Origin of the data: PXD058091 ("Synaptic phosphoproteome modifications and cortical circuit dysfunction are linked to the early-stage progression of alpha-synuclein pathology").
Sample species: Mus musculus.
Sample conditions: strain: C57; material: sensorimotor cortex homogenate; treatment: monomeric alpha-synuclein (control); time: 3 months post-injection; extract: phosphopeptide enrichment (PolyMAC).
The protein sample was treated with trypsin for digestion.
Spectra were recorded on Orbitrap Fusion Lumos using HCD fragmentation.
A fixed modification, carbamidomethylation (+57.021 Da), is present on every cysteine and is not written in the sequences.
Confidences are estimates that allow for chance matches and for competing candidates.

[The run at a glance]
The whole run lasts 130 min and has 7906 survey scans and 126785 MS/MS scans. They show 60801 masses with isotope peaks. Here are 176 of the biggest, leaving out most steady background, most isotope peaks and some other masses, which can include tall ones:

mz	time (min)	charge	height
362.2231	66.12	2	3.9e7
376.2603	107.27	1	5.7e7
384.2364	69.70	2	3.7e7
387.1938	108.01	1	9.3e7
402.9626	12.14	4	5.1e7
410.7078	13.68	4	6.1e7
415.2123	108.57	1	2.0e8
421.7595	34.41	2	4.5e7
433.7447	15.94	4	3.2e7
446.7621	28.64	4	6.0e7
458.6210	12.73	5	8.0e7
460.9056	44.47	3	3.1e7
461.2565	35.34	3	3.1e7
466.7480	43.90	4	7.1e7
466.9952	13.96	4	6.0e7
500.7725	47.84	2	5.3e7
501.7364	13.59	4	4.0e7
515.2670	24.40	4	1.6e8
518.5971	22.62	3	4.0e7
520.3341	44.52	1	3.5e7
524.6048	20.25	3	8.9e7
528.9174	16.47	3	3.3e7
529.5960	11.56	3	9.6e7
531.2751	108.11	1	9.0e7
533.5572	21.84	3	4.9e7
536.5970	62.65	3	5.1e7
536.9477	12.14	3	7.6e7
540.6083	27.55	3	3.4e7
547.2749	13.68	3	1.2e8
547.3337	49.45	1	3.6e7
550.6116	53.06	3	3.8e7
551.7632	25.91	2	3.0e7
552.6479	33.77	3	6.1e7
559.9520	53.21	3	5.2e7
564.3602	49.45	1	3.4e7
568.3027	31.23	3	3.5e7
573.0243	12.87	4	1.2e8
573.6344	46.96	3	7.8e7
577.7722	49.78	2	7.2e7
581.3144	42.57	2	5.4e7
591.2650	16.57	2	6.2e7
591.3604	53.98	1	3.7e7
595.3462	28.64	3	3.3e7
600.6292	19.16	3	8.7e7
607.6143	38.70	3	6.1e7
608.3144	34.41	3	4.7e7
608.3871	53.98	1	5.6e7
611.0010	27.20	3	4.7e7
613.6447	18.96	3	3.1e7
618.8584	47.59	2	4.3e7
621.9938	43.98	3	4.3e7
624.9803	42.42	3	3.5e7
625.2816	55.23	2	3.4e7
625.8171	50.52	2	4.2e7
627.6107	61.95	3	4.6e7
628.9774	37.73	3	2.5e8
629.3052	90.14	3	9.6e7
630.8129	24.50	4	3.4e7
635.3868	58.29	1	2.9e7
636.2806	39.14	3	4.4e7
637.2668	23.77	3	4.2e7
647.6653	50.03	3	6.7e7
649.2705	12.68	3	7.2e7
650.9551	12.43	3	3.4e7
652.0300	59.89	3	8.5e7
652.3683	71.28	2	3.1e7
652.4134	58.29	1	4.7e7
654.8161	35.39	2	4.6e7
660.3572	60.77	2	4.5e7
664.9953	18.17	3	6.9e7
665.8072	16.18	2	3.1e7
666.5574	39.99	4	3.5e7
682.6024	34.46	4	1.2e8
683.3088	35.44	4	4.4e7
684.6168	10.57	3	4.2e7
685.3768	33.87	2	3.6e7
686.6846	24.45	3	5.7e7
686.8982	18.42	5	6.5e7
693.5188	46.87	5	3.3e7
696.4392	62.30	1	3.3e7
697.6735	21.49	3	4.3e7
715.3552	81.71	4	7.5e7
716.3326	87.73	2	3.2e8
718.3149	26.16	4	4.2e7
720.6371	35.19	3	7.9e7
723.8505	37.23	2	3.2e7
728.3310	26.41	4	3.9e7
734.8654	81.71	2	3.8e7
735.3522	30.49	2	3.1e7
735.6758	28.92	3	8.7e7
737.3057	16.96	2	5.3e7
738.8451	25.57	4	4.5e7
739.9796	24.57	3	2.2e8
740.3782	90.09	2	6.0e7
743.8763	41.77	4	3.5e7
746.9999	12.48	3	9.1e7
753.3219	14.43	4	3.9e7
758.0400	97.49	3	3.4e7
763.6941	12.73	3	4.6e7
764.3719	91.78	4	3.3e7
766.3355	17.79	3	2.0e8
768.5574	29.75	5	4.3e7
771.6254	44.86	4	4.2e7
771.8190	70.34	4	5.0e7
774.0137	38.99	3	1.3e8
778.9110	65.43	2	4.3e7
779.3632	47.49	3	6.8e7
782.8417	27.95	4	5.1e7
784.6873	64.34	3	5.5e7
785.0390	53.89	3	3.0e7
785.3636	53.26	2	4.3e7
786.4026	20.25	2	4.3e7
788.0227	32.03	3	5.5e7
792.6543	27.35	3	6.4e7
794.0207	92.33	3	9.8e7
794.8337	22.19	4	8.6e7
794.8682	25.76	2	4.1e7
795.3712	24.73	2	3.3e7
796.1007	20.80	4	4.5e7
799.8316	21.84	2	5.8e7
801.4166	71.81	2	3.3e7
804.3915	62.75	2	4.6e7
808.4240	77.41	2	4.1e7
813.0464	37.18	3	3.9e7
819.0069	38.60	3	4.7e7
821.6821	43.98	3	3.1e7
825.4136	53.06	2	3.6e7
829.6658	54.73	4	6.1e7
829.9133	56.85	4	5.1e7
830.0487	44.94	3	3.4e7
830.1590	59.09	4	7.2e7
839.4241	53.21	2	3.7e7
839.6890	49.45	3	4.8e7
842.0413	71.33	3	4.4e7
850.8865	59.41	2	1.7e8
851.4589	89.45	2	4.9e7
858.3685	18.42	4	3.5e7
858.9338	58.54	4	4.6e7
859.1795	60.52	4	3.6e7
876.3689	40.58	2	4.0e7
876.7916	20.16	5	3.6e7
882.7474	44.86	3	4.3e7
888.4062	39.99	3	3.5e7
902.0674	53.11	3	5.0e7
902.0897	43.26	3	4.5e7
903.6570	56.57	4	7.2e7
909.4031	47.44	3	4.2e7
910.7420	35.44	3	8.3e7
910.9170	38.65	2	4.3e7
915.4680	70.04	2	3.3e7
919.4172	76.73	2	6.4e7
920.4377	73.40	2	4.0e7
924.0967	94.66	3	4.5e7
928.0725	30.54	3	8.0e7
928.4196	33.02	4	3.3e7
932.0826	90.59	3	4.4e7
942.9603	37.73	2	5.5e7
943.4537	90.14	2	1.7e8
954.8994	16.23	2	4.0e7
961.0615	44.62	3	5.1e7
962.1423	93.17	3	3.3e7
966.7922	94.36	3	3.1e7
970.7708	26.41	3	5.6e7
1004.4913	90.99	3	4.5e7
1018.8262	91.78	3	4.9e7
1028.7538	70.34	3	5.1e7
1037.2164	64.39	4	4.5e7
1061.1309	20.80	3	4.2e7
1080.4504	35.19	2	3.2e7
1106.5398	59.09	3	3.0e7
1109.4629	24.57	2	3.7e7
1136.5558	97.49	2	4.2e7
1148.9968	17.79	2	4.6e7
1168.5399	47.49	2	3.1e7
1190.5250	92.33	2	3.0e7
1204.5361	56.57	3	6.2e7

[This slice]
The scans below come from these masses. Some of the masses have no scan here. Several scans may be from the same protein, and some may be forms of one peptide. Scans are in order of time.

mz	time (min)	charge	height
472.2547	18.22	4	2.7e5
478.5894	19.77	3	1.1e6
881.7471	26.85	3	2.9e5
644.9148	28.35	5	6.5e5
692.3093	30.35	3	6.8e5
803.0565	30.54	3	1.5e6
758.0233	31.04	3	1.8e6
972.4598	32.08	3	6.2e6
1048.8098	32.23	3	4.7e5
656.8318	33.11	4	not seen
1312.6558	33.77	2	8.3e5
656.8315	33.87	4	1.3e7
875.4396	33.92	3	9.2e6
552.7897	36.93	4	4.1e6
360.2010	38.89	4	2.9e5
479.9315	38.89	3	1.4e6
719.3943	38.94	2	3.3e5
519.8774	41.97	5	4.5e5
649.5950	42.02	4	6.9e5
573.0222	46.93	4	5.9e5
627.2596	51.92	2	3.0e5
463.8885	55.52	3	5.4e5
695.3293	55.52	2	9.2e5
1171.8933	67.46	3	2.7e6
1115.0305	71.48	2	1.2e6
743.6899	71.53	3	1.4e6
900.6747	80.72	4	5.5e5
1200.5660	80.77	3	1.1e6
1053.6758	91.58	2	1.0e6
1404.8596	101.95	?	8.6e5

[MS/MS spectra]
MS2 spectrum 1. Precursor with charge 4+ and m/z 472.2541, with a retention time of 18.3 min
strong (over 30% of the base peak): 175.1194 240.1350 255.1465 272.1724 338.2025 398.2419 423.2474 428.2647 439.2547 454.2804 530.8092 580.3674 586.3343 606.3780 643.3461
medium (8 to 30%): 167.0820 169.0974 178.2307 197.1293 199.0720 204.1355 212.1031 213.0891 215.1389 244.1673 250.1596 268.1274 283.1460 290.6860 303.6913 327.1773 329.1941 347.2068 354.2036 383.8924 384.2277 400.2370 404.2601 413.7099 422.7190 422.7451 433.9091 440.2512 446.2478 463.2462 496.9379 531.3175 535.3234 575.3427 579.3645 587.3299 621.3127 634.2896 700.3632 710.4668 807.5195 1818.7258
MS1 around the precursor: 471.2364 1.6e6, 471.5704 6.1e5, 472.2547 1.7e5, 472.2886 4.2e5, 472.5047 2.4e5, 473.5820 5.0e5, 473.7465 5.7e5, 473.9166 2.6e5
Peak labels:
244.17 → y2
327.18 → b3-H3PO4
383.89 → y12+++
398.24 → y4
404.26 → y8++
575.34 → y12++
710.47 → y7
807.52 → y8
Putative IDs:
#1 RTS[+79.9663]PSKPSSAPALKPGPK (70%)
#2 RT[+79.9663]SPSKPSSAPALKPGPK (15%)
#3 RTSPS[+79.9663]KPSSAPALKPGPK (5%)
#4 something unlisted (10%)
These differ only in where the modification sits.

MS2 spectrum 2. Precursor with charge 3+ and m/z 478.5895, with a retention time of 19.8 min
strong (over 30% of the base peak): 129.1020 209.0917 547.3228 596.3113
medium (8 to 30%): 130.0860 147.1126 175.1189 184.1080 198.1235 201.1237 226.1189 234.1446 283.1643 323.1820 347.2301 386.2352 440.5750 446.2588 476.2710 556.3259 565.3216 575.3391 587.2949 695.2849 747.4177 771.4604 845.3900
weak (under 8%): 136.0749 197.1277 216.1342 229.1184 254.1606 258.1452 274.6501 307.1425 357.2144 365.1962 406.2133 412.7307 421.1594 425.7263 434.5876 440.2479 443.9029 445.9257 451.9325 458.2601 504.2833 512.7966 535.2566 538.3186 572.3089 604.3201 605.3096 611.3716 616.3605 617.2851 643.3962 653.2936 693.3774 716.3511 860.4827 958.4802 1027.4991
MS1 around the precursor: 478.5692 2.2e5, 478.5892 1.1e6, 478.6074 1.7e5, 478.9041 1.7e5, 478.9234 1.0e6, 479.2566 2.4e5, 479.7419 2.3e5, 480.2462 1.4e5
Peak labels:
129.10 → y1-H2O
130.09 → y1-NH3
147.11 → y1
197.13 → internal-PV
201.12 → internal-LS
216.13 → y2-H2O
226.12 → b2-NH3
229.12 → internal-VE
234.14 → y2
254.16 → internal-PR
283.16 → b5-H3PO4++
347.23 → y3
386.24 → y7++
421.16 → internal-PRS[+79.9663]
440.58 → y11+++
445.93 → prec-H3PO4+++
446.26 → prec-H3PO4+++ isotope
458.26 → y4-H2O
476.27 → y4
547.32 → y10-H3PO4++
565.32 → b5-H3PO4
575.34 → y5
596.31 → y10++
611.37 → y11-H3PO4++
716.35 → internal-PRS[+79.9663]PVV
771.46 → y7
958.48 → b8
Putative IDs:
#1 NKPRS[+79.9663]PVVELSK (99%)

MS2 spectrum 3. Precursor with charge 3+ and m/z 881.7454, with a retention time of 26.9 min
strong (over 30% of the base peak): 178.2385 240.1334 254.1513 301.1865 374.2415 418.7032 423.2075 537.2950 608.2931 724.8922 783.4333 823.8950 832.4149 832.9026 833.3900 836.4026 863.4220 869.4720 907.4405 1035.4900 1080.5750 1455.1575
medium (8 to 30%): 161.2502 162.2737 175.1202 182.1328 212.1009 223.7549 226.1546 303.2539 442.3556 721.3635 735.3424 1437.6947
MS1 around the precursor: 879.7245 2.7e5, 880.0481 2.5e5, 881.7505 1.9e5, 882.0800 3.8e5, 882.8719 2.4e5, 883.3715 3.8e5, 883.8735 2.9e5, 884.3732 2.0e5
Peak labels:
301.19 → y3
418.70 → b7++
423.21 → b3
608.29 → b5
721.36 → b6
836.40 → b7
869.47 → y9-H3PO4
907.44 → b8
1035.49 → b9
1080.58 → y11-H3PO4
Putative IDs:
#1 REHANIDAQSGSQAPNPSTTIS[+79.9663]PGK (60%)
#2 REHANIDAQSGSQAPNPS[+79.9663]TTISPGK (10%)
#3 REHANIDAQSGSQAPNPSTT[+79.9663]ISPGK (10%)
#4 REHANIDAQSGSQAPNPST[+79.9663]TISPGK (5%)
These differ only in where the modification sits.

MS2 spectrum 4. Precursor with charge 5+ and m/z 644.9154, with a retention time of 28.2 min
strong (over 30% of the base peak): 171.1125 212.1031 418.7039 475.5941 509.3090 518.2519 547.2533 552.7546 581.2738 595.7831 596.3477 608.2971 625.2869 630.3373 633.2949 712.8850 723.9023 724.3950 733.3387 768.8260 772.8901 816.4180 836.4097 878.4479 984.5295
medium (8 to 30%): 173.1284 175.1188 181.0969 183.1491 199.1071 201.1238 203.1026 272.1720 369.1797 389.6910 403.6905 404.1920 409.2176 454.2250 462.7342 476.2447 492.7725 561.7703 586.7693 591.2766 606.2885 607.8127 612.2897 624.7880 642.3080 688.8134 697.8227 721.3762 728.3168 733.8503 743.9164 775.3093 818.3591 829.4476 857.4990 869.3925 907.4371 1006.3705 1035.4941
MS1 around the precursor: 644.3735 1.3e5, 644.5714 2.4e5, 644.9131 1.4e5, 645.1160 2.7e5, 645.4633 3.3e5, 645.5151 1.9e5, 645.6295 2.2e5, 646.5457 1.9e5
Peak labels:
201.12 → y2-NH3
203.10 → b3-H2O++
212.10 → internal-PN
418.70 → b7++
454.23 → b8++
476.24 → b4-H2O
509.31 → y5
518.25 → b9++
552.75 → b10-H2O++
561.77 → b10++
581.27 → b11-H2O++
596.35 → y6
608.30 → b5
624.79 → b12-H2O++
625.29 → b12-NH3++
688.81 → b13-H2O++
697.82 → b13++
721.38 → b6
723.90 → y15-H3PO4++
733.34 → b14++
772.89 → y15++
829.45 → y17-H3PO4++
836.41 → b7
878.45 → y17++
907.44 → b8
1035.49 → b9
Putative IDs:
#1 REHANIDAQSGSQAPNPSTTIS[+79.9663]PGKSPPPAK (55%)
#2 REHANIDAQSGSQAPNPSTT[+79.9663]ISPGKSPPPAK (10%)
#3 REHANIDAQSGSQAPNPS[+79.9663]TTISPGKSPPPAK (10%)
#4 REHANIDAQSGSQAPNPST[+79.9663]TISPGKSPPPAK (10%)
#5 something unlisted (15%)
These differ only in where the modification sits.

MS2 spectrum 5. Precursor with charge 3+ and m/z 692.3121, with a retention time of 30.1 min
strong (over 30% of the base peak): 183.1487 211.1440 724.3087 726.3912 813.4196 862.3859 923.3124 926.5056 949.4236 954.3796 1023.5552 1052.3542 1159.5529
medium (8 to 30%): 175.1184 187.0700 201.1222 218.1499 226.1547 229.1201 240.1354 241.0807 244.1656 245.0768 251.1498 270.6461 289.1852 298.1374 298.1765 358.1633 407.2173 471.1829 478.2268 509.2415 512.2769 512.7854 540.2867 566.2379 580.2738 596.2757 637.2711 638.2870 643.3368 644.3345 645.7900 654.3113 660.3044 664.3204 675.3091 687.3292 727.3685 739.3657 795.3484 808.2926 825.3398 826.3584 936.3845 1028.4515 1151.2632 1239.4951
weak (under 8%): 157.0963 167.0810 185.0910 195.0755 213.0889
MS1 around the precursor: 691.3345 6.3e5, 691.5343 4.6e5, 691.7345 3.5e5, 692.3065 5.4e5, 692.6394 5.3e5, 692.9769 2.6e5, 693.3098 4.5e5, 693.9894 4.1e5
Peak labels:
201.12 → y2-NH3
218.15 → y2
251.15 → b2
270.65 → y5++
289.19 → y3
298.18 → internal-PLS
407.22 → y8++
512.28 → y10++
540.29 → y5
726.39 → y7
808.29 → b7
813.42 → y8
825.34 → b15++
923.31 → b8
926.51 → y9
954.38 → b9-H3PO4
1023.56 → y10
1052.35 → b9
Putative IDs:
#1 HLS[+79.9663]STSDDEPLSSVNHAAK (40%)
#2 HLSS[+79.9663]TSDDEPLSSVNHAAK (30%)
#3 HLSSTS[+79.9663]DDEPLSSVNHAAK (15%)
#4 HLSST[+79.9663]SDDEPLSSVNHAAK (10%)
These differ only in where the modification sits.

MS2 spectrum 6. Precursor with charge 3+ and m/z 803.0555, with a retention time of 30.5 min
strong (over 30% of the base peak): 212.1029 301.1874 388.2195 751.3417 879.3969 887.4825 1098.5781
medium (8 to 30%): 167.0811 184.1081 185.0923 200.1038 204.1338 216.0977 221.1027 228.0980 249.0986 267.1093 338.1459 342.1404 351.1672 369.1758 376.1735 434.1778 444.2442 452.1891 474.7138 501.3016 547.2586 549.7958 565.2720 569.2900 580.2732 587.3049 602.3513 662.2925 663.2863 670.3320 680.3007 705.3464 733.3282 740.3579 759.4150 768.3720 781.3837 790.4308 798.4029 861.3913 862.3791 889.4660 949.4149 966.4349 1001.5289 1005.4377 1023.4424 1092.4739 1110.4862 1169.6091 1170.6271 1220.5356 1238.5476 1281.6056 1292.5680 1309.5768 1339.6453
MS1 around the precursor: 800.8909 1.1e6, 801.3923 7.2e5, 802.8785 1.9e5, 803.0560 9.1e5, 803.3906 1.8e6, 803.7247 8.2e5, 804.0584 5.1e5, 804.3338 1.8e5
Peak labels:
167.08 → internal-PS-H2O
184.11 → internal-PN-CO
185.09 → internal-PS
200.10 → internal-AQ
204.13 → y2
212.10 → internal-PN
216.10 → internal-QS
249.10 → b2-H2O
267.11 → b2
301.19 → y3
338.15 → b3
376.17 → b7++
388.22 → y4
434.18 → b4-H2O
444.24 → y9++
452.19 → b4
474.71 → b9-H2O++
501.30 → y5
547.26 → b5-H2O
549.80 → y11++
565.27 → b5
587.30 → internal-PSTTIS
602.35 → y6
662.29 → b6-H2O
680.30 → b6
733.33 → b7-H2O
751.34 → b7
790.43 → y8
861.39 → b8-H2O
862.38 → b8-NH3
879.40 → b8
887.48 → y9
966.43 → b9
1001.53 → y10
1005.44 → b10-H2O
1023.44 → b10
1092.47 → b11-H2O
1098.58 → y11
1110.49 → b11
1169.61 → y12
1220.54 → b12-H2O
1238.55 → b12
1309.58 → b13
Putative IDs:
#1 EHANIDAQSGSQAPNPSTTISPGK (99%)

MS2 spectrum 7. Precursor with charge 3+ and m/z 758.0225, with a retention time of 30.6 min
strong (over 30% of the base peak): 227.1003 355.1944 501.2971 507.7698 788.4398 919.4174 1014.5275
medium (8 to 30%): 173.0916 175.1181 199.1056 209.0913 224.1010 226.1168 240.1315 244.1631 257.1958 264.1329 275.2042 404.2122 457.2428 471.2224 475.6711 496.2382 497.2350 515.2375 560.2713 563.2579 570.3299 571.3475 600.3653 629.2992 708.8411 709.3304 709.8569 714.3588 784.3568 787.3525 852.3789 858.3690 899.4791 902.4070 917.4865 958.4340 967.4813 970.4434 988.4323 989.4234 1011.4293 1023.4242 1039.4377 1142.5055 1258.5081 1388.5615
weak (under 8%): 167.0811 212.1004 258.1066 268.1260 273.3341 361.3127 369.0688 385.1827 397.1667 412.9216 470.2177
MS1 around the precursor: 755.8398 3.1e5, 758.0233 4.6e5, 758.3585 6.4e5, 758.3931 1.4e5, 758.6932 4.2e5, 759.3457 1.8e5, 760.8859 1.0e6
Peak labels:
173.09 → b2
257.20 → y2-H2O
275.20 → y2
355.19 → internal-PEK
501.30 → y4
507.77 → y9++
600.37 → y5
629.30 → b13-H3PO4++
788.44 → y7
899.48 → y8-H2O
917.49 → y8
1014.53 → y9
1258.51 → b12
Putative IDs:
#1 ATS[+79.9663]PPHLDGTSNPESTVPEKK (40%)
#2 ATSPPHLDGT[+79.9663]SNPESTVPEKK (25%)
#3 ATSPPHLDGTS[+79.9663]NPESTVPEKK (25%)
These differ only in where the modification sits.

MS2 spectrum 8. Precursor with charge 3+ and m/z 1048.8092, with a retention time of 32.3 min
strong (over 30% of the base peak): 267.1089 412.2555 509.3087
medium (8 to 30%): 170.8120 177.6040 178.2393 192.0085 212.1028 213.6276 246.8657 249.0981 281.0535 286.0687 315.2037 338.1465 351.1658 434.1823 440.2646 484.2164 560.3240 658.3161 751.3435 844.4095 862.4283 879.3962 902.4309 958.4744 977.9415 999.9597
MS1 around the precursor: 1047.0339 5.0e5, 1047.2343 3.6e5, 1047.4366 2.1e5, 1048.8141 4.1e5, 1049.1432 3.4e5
Peak labels:
212.10 → internal-PN
249.10 → b2-H2O
267.11 → b2
315.20 → y3
338.15 → b3
412.26 → y4
434.18 → b4-H2O
509.31 → y5
751.34 → b7
879.40 → b8
958.47 → y9
Putative IDs:
#1 EHANIDAQSGSQAPNPSTTIS[+79.9663]PGKS[+79.9663]PPPAK (45%)
#2 EHANIDAQS[+79.9663]GSQAPNPSTTISPGKS[+79.9663]PPPAK (10%)
#3 EHANIDAQSGS[+79.9663]QAPNPSTTISPGKS[+79.9663]PPPAK (10%)
#4 EHANIDAQSGSQAPNPS[+79.9663]TTISPGKS[+79.9663]PPPAK (10%)
#5 something unlisted (25%)
These differ only in where the modification sits.

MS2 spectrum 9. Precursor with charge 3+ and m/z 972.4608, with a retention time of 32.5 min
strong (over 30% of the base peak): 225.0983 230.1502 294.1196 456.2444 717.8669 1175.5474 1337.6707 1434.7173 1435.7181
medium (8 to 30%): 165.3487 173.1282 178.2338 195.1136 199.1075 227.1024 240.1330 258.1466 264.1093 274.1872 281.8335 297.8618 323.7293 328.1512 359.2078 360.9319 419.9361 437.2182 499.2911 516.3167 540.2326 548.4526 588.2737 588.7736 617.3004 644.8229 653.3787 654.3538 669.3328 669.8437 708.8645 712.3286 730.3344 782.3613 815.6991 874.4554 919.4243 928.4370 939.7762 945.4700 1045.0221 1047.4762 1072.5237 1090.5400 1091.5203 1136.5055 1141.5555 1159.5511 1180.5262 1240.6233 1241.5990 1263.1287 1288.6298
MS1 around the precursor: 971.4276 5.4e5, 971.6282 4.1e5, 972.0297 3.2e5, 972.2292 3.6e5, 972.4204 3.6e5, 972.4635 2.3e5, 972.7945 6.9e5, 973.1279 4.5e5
Peak labels:
225.10 → b2
294.12 → b3-H3PO4
328.15 → internal-TPE
437.22 → internal-PTHT
456.24 → internal-PETK
499.29 → y4-NH3
516.32 → y4
540.23 → internal-PPTED
653.38 → y5
669.33 → y11++
708.86 → y12-H2O++
717.87 → y12++
730.33 → b7-H3PO4
928.44 → b9-H3PO4
945.47 → y16++
1240.62 → y10
1337.67 → y11
1434.72 → y12
1435.72 → y12 isotope
Putative IDs:
#1 SHS[+79.9663]PTHTPTPETKPPTEDELHQQIK (70%)
#2 SHSPTHT[+79.9663]PTPETKPPTEDELHQQIK (10%)
#3 something unlisted (20%)
These differ only in where the modification sits.

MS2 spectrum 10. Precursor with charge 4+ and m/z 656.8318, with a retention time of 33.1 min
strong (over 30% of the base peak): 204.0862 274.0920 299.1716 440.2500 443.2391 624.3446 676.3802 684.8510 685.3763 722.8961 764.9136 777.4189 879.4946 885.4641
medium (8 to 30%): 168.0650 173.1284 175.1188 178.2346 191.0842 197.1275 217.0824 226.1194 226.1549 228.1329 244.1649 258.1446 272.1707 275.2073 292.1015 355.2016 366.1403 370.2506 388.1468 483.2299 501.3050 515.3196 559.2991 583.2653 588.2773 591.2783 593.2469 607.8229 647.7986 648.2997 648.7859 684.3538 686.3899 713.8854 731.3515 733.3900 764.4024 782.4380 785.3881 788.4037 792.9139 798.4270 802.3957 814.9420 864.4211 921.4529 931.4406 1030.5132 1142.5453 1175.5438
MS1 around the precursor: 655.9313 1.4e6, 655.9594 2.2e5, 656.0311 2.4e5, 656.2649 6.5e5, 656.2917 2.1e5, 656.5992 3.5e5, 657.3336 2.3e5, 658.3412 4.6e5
Peak labels:
228.13 → internal-AVG
258.14 → internal-GVT
275.21 → y2
299.17 → b4
388.15 → internal-TGND
440.25 → y8++
501.31 → y4
685.38 → y6
713.89 → y13-H2O++
722.90 → y13++
764.40 → y14-H3PO4++
782.44 → y7
785.39 → b9
814.94 → y15-H3PO4++
879.49 → y8
1175.54 → b23++
Putative IDs:
#1 AAVGVTGNDITT[+79.9663]PPNKEPPPSPEKK (80%)
#2 AAVGVTGNDIT[+79.9663]TPPNKEPPPSPEKK (5%)
These differ only in where the modification sits.

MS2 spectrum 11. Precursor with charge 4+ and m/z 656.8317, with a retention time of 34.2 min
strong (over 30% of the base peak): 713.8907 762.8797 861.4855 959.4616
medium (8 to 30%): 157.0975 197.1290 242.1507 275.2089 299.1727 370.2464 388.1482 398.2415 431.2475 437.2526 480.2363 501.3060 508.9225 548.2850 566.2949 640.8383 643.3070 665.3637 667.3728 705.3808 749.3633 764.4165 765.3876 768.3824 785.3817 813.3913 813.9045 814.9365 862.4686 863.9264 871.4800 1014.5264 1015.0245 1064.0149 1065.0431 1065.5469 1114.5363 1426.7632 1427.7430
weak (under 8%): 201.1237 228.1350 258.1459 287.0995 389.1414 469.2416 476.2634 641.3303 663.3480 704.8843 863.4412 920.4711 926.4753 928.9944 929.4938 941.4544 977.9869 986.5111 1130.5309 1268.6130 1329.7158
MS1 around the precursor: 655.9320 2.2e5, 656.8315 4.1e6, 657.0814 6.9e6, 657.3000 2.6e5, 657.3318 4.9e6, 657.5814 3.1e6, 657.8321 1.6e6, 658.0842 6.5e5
Peak labels:
157.10 → internal-VG
201.12 → internal-VT
228.14 → internal-AVG
242.15 → b3
258.15 → internal-KE
275.21 → y2
287.10 → internal-GND
299.17 → b4
370.25 → a5
388.15 → internal-TGND
398.24 → b5
431.25 → y8-H3PO4++
437.25 → internal-PPNK
469.24 → internal-PNKE
480.24 → y8++
501.31 → y4
508.92 → y13+++
566.29 → internal-PPNKE
663.35 → internal-PPNKEP
665.36 → y12-H3PO4++
713.89 → y13-H3PO4++
762.88 → y13++
785.38 → b9
814.94 → y15-H3PO4++
861.49 → y8-H3PO4
863.93 → y15++
871.48 → y16-H3PO4++
920.47 → y16++
928.99 → y17-H3PO4++
929.49 → y17-H3PO4++ isotope
941.45 → y8-H2O
959.46 → y8
977.99 → y17++
1014.53 → y19-H3PO4++
1015.02 → y19-H3PO4++ isotope
1065.04 → y20-H3PO4++
1065.55 → y20-H3PO4++ isotope
1329.72 → y12-H3PO4
1426.76 → y13-H3PO4
Putative IDs:
#1 AAVGVTGNDITTPPNKEPPPS[+79.9663]PEKK (99%)

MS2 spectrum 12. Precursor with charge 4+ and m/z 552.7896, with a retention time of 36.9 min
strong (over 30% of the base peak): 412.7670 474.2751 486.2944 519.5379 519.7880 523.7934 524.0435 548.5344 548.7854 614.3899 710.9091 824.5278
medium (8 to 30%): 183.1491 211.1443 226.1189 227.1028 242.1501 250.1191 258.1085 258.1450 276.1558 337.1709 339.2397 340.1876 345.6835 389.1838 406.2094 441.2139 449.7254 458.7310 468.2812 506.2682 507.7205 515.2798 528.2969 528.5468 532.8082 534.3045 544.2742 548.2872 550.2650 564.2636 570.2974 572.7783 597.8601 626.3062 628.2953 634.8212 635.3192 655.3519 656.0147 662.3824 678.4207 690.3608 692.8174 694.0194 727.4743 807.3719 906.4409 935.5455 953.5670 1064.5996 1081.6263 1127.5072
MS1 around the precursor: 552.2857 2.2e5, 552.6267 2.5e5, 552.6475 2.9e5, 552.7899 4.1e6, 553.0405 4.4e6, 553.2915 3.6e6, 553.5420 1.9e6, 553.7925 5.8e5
Peak labels:
183.15 → internal-PI-CO
211.14 → internal-PI
226.12 → b2-NH3
227.10 → internal-PE
242.15 → internal-IQ
258.11 → internal-QE
258.15 → y2-H2O
276.16 → y2
339.24 → internal-PIK
340.19 → internal-PEI
345.68 → b6-H3PO4++
389.18 → b3-NH3
406.21 → b3
412.77 → y7++
458.73 → b8-H3PO4++
468.28 → y4-H2O
474.28 → y12+++
486.29 → y4
507.72 → b8++
528.30 → prec-H3PO4++++
528.55 → prec-H3PO4++++ isotope
532.81 → y9-NH3++
534.30 → b4
548.29 → prec-H2O++++
548.53 → prec-NH3++++
548.79 → prec-NH3++++ isotope
564.26 → b9++
597.86 → y10++
614.39 → y5
628.30 → b10++
662.38 → y11++
678.42 → internal-PIKPLE
690.36 → b6-H3PO4
692.82 → b11++
694.02 → y17+++
710.91 → y12++
727.47 → y6
824.53 → y7
953.57 → y8
1064.60 → y9-NH3
1081.63 → y9
Putative IDs:
#1 KNYKSS[+79.9663]PEIQEPIKPLEK (75%)
#2 KNYKS[+79.9663]SPEIQEPIKPLEK (20%)
These differ only in where the modification sits.

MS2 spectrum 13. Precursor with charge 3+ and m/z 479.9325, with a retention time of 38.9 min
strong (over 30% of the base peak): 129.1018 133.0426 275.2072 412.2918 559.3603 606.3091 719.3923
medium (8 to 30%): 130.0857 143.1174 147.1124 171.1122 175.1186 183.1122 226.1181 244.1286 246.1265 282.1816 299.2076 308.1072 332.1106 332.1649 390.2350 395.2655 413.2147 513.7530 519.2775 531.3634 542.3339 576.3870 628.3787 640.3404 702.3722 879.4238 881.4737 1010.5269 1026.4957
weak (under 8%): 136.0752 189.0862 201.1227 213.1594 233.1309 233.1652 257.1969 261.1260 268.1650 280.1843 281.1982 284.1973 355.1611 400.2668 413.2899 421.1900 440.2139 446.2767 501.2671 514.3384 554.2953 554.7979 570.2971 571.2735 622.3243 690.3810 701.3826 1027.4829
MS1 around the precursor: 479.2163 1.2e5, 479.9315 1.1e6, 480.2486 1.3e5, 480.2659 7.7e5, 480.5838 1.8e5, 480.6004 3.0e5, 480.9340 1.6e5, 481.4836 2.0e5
Peak labels:
129.10 → y1-H2O
130.09 → y1-NH3
133.04 → Imm-C(cam)
143.12 → internal-AV-CO
147.11 → y1
171.11 → internal-AV
183.11 → b2-NH3
201.12 → internal-LS
213.16 → internal-VL
244.13 → internal-DK
257.20 → y2-H2O
275.21 → y2
280.18 → b5++
281.20 → b3-H2O
282.18 → b3-NH3
284.20 → internal-AVL
299.21 → b3
308.11 → internal-FC
332.11 → internal-SED
390.24 → y3
395.27 → b4-NH3
412.29 → b4
421.19 → internal-LFC
440.21 → y7++
501.27 → y4-H2O
513.75 → y8++
519.28 → y4
531.36 → a5
542.33 → b5-NH3
559.36 → b5
570.30 → y9++
606.31 → y5
701.38 → b6-H2O
702.37 → b6-NH3
719.39 → b6
879.42 → y7
1026.50 → y8
Putative IDs:
#1 KAVLFCLSEDKK (99%)

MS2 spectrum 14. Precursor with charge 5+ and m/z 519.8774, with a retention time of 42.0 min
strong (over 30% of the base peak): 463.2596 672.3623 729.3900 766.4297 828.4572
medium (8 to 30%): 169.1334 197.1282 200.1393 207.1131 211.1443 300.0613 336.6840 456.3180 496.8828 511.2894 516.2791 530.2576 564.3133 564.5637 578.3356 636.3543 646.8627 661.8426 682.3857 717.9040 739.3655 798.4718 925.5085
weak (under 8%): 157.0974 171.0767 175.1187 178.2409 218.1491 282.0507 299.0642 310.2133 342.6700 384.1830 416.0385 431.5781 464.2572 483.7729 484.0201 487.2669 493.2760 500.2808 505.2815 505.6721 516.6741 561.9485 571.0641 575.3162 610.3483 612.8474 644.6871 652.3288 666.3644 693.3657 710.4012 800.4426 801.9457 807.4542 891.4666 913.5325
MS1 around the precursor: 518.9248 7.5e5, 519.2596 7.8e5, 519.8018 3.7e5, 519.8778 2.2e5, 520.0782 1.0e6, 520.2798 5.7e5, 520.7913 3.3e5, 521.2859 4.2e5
Peak labels:
200.14 → b2
218.15 → y2
336.68 → y6++
431.58 → y11+++
483.77 → b10-H3PO4++
493.28 → internal-HLEI
500.28 → prec-H3PO4^5
505.67 → y23^5
511.29 → y14+++
516.28 → prec-H2O^5
578.34 → y10++
644.69 → y18+++
646.86 → y11++
652.33 → b13++
672.36 → y6
682.39 → y12++
717.90 → y13++
766.43 → y14++
800.44 → y7
801.95 → y15++
913.53 → y8
Putative IDs:
#1 AKTS[+79.9663]PVKSNAPAAHLEIKPDELAK (70%)
#2 AKTSPVKS[+79.9663]NAPAAHLEIKPDELAK (15%)
#3 AKT[+79.9663]SPVKSNAPAAHLEIKPDELAK (15%)
These differ only in where the modification sits.

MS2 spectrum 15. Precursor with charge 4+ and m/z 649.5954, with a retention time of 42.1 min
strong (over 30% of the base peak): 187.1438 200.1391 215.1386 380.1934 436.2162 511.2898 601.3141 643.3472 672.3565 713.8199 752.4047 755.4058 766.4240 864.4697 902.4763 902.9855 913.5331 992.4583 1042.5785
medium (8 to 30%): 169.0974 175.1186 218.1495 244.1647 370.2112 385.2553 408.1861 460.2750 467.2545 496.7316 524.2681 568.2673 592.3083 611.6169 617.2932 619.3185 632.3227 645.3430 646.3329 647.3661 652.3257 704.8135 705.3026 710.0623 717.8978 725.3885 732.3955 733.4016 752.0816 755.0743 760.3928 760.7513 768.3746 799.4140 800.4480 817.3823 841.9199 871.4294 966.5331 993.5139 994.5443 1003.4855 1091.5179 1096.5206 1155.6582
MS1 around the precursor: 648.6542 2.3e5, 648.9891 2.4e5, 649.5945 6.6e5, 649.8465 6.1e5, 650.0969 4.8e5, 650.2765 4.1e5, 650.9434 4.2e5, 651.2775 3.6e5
Peak labels:
200.14 → b2
218.15 → y2
370.21 → b4-H3PO4
380.19 → internal-HLE
460.28 → y4
467.25 → b5-H3PO4
511.29 → y14+++
619.32 → internal-PAAHLE
645.34 → prec-NH3++++
652.33 → b13++
672.36 → y6
710.06 → y20+++
717.90 → y13++
766.42 → y14++
799.41 → y22+++
800.45 → y7
841.92 → b16++
902.48 → y17++
902.99 → y17++ isotope
913.53 → y8
966.53 → y18++
1042.58 → y9
1155.66 → y10
Putative IDs:
#1 AKTS[+79.9663]PVKSNAPAAHLEIKPDELAK (75%)
#2 AKT[+79.9663]SPVKSNAPAAHLEIKPDELAK (10%)
#3 AKTSPVKS[+79.9663]NAPAAHLEIKPDELAK (10%)
These differ only in where the modification sits.

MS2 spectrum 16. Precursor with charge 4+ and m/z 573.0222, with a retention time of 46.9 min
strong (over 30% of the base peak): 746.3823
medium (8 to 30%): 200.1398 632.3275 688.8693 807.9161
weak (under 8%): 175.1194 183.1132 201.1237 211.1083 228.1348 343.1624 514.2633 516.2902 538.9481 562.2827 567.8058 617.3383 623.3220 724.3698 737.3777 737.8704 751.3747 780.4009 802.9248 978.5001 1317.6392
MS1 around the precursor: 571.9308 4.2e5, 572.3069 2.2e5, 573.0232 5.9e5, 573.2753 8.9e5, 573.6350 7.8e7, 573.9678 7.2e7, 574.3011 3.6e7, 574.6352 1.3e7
Peak labels: no assignments
Putative IDs: no peptide assigned
A peptide near this m/z would explain some peaks: NLDIERPTYTNLNR/3 at m/z 573.63, with y1 175.12, b2 228.13, b3 343.16, y4 516.29, y5 617.34, y6 780.40, y8 978.50, b11 1317.64

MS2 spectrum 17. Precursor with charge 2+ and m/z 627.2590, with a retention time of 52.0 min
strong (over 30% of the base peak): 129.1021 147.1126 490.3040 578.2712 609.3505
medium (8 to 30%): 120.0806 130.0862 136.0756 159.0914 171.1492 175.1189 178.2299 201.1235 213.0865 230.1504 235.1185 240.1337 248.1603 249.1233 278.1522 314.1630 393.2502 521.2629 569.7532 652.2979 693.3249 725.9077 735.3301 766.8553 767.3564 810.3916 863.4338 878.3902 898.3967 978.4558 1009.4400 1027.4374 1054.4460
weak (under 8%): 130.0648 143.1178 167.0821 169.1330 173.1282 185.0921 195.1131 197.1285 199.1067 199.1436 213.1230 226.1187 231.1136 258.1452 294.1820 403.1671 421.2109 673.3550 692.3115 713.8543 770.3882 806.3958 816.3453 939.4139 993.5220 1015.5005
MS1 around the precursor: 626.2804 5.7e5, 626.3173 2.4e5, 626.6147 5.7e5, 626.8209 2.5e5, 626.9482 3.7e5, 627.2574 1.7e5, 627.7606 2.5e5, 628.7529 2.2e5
Peak labels:
129.10 → y1-H2O
130.09 → y1-NH3
136.08 → Imm-Y
147.11 → y1
159.09 → Imm-W
230.15 → a2
240.13 → b2-H2O
258.15 → b2
278.15 → y2
421.21 → b3
521.26 → y4
578.27 → prec-H3PO4++
652.30 → y5
692.31 → b6-H3PO4
735.33 → y6-H3PO4
878.39 → b7-H3PO4
898.40 → y7-H3PO4
1009.44 → b8-H3PO4
1027.44 → y8-H3PO4
Putative IDs:
#1 KEYT[+79.9663]MGWMK (99%)

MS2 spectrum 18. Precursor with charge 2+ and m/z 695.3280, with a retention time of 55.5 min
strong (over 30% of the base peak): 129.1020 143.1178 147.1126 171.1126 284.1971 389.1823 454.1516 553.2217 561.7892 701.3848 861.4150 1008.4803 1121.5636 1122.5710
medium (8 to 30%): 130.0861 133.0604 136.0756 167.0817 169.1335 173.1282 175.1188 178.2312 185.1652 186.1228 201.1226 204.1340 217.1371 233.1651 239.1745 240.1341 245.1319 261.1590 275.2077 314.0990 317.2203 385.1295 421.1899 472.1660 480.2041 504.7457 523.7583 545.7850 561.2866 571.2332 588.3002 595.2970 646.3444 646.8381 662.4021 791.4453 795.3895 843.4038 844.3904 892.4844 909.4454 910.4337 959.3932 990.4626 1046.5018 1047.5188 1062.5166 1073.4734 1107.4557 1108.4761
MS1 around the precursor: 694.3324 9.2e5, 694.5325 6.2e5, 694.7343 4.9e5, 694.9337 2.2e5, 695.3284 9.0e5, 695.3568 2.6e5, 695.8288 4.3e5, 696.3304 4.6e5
Peak labels:
129.10 → y1-H2O
130.09 → y1-NH3
143.12 → a2
147.11 → y1
171.11 → b2
233.17 → internal-LF-CO
261.16 → internal-LF
275.21 → y2
284.20 → b3
421.19 → internal-LFC
480.20 → y7++
504.75 → y8-H3PO4++
561.29 → y9-H3PO4++
561.79 → y9-H3PO4++ isotope
588.30 → y5-H3PO4
646.34 → prec-H3PO4++
701.38 → y6-H3PO4
861.42 → y7-H3PO4
959.39 → y7
1008.48 → y8-H3PO4
1121.56 → y9-H3PO4
1122.57 → y9-H3PO4 isotope
Putative IDs:
#1 AVLFCLS[+79.9663]EDKK (99%)

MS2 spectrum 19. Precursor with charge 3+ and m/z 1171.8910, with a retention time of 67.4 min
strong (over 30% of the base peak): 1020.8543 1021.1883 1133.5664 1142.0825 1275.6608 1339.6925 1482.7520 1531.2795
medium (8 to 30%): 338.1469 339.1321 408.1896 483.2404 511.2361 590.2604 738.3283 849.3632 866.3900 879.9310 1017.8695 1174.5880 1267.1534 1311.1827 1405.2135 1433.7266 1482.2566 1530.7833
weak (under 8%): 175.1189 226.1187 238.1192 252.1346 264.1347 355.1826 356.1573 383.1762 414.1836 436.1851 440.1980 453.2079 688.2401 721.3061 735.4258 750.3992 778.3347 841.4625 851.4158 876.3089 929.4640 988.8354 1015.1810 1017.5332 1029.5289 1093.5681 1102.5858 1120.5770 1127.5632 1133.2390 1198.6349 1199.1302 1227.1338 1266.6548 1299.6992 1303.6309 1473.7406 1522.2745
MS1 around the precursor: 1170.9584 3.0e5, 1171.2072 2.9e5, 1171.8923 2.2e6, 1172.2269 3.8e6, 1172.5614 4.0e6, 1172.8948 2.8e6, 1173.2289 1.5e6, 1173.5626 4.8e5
Peak labels:
175.12 → y1
226.12 → internal-GAP
252.13 → internal-PPG
356.16 → b4-H3PO4
383.18 → internal-PPGM
414.18 → internal-PGMGA
440.20 → internal-PPGMG
453.21 → b5-H3PO4
511.24 → internal-PPGMGA
688.24 → b7-NH3
738.33 → b8-H3PO4
851.42 → y18++
866.39 → b10-H3PO4
876.31 → b9-NH3
879.93 → y19++
929.46 → y20++
1029.53 → y22++
1093.57 → y24++
1133.57 → y25-NH3++
1142.08 → y25++
1174.59 → y12
1198.63 → y26++
1199.13 → y26++ isotope
1227.13 → y27++
1266.65 → y28-H2O++
1267.15 → y28-NH3++
1275.66 → y28++
1303.63 → y13
1311.18 → y29++
1339.69 → y30++
1405.21 → y31++
1433.73 → y32++
1473.74 → y33-NH3++
1482.26 → y33++
1482.75 → y33++ isotope
1522.27 → y34-NH3++
1530.78 → y34++
1531.28 → y34++ isotope
Putative IDs:
#1 QSGT[+79.9663]PPGMGAPGIPGASIVGGAGGREPSTTSGGGQLNR (65%)
#2 QS[+79.9663]GTPPGMGAPGIPGASIVGGAGGREPSTTSGGGQLNR (25%)
These differ only in where the modification sits.

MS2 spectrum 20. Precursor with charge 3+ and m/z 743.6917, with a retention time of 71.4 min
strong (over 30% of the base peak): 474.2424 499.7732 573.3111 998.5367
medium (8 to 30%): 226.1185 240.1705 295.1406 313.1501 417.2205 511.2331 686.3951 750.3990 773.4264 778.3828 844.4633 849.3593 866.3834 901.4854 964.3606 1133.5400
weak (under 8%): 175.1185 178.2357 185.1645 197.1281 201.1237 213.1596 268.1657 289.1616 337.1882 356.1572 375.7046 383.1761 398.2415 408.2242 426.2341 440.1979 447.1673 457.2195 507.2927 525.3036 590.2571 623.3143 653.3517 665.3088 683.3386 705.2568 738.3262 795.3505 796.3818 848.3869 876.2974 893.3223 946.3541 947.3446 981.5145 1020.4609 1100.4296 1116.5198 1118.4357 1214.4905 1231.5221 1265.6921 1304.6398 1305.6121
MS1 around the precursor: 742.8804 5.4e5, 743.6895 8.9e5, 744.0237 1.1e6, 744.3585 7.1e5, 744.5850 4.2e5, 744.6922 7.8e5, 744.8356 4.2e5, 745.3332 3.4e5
Peak labels:
175.12 → y1
185.16 → internal-IV-CO
201.12 → internal-SI
213.16 → internal-IV
226.12 → internal-GAP
268.17 → internal-PGI
289.16 → y3
313.15 → internal-PGAS
356.16 → b4-H3PO4
383.18 → internal-PPGM
417.22 → y5
426.23 → internal-PGASI
440.20 → internal-PPGMG
457.22 → y6-NH3
474.24 → y6
499.77 → y12++
511.23 → internal-PPGMGA
525.30 → internal-PGASIV
573.31 → y7
686.40 → y8
705.26 → b7
738.33 → b8-H3PO4
773.43 → y9
795.35 → b9-H3PO4
844.46 → y10
866.38 → b10-H3PO4
876.30 → b9-NH3
893.32 → b9
901.49 → y11
946.35 → b10-H2O
964.36 → b10
981.51 → y12-NH3
998.54 → y12
1020.46 → b12-H3PO4
1100.43 → b12-H2O
1118.44 → b12
1133.54 → b13-H3PO4
1214.49 → b13-NH3
1231.52 → b13
1265.69 → y15
Putative IDs:
#1 QSGT[+79.9663]PPGMGAPGIPGASIVGGAGGR (85%)
#2 QS[+79.9663]GTPPGMGAPGIPGASIVGGAGGR (15%)
These differ only in where the modification sits.

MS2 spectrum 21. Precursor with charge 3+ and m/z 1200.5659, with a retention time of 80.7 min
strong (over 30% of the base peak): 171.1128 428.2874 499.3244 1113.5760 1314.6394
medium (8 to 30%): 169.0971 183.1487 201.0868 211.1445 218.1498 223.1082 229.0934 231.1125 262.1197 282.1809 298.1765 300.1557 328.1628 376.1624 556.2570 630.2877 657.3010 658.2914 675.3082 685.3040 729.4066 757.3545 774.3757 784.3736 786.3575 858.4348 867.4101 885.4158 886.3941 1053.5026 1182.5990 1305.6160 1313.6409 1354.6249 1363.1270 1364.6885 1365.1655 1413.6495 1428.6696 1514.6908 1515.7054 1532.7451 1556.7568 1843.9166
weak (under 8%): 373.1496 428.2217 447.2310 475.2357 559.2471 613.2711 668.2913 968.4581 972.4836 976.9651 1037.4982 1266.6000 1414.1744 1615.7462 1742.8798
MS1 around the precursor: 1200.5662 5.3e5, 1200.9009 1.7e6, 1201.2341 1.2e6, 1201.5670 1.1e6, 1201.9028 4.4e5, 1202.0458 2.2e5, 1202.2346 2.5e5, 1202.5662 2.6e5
Peak labels:
169.10 → internal-AP
171.11 → b2
183.15 → internal-PL-CO
201.09 → internal-AE
211.14 → internal-PL
218.15 → y2
229.09 → internal-NN
262.12 → internal-FN
282.18 → internal-APL
298.18 → internal-VTP
300.16 → b3
328.16 → internal-NNV
376.16 → internal-FNN
428.29 → y4
499.32 → y5
556.26 → internal-PLSEE
657.30 → b6-H2O
658.29 → b6-NH3
675.31 → b6
685.30 → internal-PLSEEE
729.41 → y7
757.35 → b7-NH3
774.38 → b7
972.48 → b9
1113.58 → y11
1182.60 → y12-H3PO4
1313.64 → y13-H3PO4
1354.62 → y25-NH3++
1363.13 → y25++
1413.65 → y26++
1428.67 → y14-H3PO4
1556.76 → y15-H3PO4
1742.88 → y17-H3PO4
1843.92 → y18-H3PO4
Putative IDs:
#1 VAEFNNVTPLSEEEVTSVKDMS[+79.9663]PSAETEAPLAK (99%)

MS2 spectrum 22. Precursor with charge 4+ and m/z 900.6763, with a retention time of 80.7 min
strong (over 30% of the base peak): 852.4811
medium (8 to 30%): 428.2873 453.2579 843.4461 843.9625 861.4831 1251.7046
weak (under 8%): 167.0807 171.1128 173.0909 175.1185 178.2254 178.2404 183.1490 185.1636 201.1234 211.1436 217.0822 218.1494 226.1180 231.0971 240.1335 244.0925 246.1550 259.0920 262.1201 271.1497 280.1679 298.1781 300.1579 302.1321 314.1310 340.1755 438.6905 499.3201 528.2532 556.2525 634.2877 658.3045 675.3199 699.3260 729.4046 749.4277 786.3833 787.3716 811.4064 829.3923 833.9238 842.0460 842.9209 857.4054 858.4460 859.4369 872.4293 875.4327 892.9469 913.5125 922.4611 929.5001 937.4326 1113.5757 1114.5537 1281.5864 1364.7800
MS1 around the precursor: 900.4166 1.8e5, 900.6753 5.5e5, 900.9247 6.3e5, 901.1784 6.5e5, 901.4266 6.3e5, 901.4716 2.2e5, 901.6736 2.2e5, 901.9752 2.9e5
Same neutral mass as scan 21, in a different charge state and at about the same time. The peaks in common include that scan's b2, b3, b6, y2, y4, y5, y7 and y11.
Peak labels:
171.11 → b2
201.12 → y2-NH3
218.15 → y2
300.16 → b3
428.29 → y4
499.32 → y5
675.32 → b6
729.40 → y7
857.41 → b8-H2O
858.45 → y8
875.43 → b8
922.46 → y18-H3PO4++
929.50 → y9
1113.58 → y11
Putative IDs:
#1 VAEFNNVTPLSEEEVTSVKDMS[+79.9663]PSAETEAPLAK (65%)
#2 VAEFNNVTPLSEEEVTS[+79.9663]VKDMSPSAETEAPLAK (10%)
#3 VAEFNNVTPLSEEEVT[+79.9663]SVKDMSPSAETEAPLAK (5%)
#4 something unlisted (20%)
These differ only in where the modification sits.

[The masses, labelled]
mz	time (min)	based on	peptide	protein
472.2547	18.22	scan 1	RTS[+79.9663]PSKPSSAPALKPGPK (site uncertain)	Map4
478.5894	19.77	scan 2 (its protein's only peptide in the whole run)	NKPRS[+79.9663]PVVELSK	Grk2 (rests on one peptide)
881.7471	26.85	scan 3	REHANIDAQSGSQAPNPSTTIS[+79.9663]PGK (site uncertain)	Sirt2
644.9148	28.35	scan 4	REHANIDAQSGSQAPNPSTTIS[+79.9663]PGKSPPPAK (site uncertain)	Sirt2
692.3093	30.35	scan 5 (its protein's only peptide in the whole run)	HLS[+79.9663]STSDDEPLSSVNHAAK (site uncertain)	Cmtr1 (rests on one peptide)
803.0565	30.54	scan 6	EHANIDAQSGSQAPNPSTTISPGK	Sirt2
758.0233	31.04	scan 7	ATS[+79.9663]PPHLDGTSNPESTVPEKK (site uncertain)	Pml
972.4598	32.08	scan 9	SHS[+79.9663]PTHTPTPETKPPTEDELHQQIK (site uncertain)	Rgs7
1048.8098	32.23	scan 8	EHANIDAQSGSQAPNPSTTIS[+79.9663]PGKS[+79.9663]PPPAK (only a guess)	Sirt2, if the peptide is right
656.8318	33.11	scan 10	AAVGVTGNDITT[+79.9663]PPNKEPPPSPEKK (site uncertain)	Map4
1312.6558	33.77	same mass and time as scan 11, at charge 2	AAVGVTGNDITTPPNKEPPPS[+79.9663]PEKK	Map4
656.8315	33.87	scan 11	AAVGVTGNDITTPPNKEPPPS[+79.9663]PEKK	Map4
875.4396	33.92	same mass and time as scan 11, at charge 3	AAVGVTGNDITTPPNKEPPPS[+79.9663]PEKK	Map4
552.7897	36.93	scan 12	KNYKSS[+79.9663]PEIQEPIKPLEK (site uncertain)	Relch
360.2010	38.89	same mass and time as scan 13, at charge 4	KAVLFCLSEDKK	Cfl1
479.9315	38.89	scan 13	KAVLFCLSEDKK	Cfl1
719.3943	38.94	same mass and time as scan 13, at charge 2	KAVLFCLSEDKK	Cfl1
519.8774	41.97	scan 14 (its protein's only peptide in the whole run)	AKTS[+79.9663]PVKSNAPAAHLEIKPDELAK (site uncertain)	Spats2l (rests on one peptide)
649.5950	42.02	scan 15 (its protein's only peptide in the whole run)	AKTS[+79.9663]PVKSNAPAAHLEIKPDELAK (site uncertain)	Spats2l (rests on one peptide)
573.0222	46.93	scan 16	unassigned	-
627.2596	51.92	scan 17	KEYT[+79.9663]MGWMK	Sirt2
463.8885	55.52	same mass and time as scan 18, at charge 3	AVLFCLS[+79.9663]EDKK	Cfl1
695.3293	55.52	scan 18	AVLFCLS[+79.9663]EDKK	Cfl1
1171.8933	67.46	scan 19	QSGT[+79.9663]PPGMGAPGIPGASIVGGAGGREPSTTSGGGQLNR (site uncertain)	Relch
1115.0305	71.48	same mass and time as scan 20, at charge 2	QSGT[+79.9663]PPGMGAPGIPGASIVGGAGGR (site uncertain)	Relch
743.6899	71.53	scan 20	QSGT[+79.9663]PPGMGAPGIPGASIVGGAGGR (site uncertain)	Relch
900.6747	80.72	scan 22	VAEFNNVTPLSEEEVTSVKDMS[+79.9663]PSAETEAPLAK (site uncertain)	Map4
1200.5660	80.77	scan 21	VAEFNNVTPLSEEEVTSVKDMS[+79.9663]PSAETEAPLAK	Map4
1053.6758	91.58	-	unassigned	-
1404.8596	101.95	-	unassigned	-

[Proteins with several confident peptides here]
- Scans 1, 10, 11, 21 and 22: 3 peptides of Microtubule-associated protein 4 (Map4, P27546). These scans cover residues 496-528, 647-671 and 758-775 of its 1125 residues.
- Scans 3, 4, 6 and 17: 4 peptides of NAD-dependent protein deacetylase sirtuin-2 (Sirt2, Q8VDQ8). These scans cover residues 202-210 and 347-377 of its 389 residues. Scan 8 may belong here too.
- Scans 12, 19 and 20: 3 peptides of RAB11-binding protein RELCH (Relch, Q148V7). These scans cover residues 140-177 and 239-256 of its 1216 residues.
- Scans 13 and 18: 2 peptides of Cofilin-1 (Cfl1, P18760). These scans cover residues 34-45 of its 166 residues.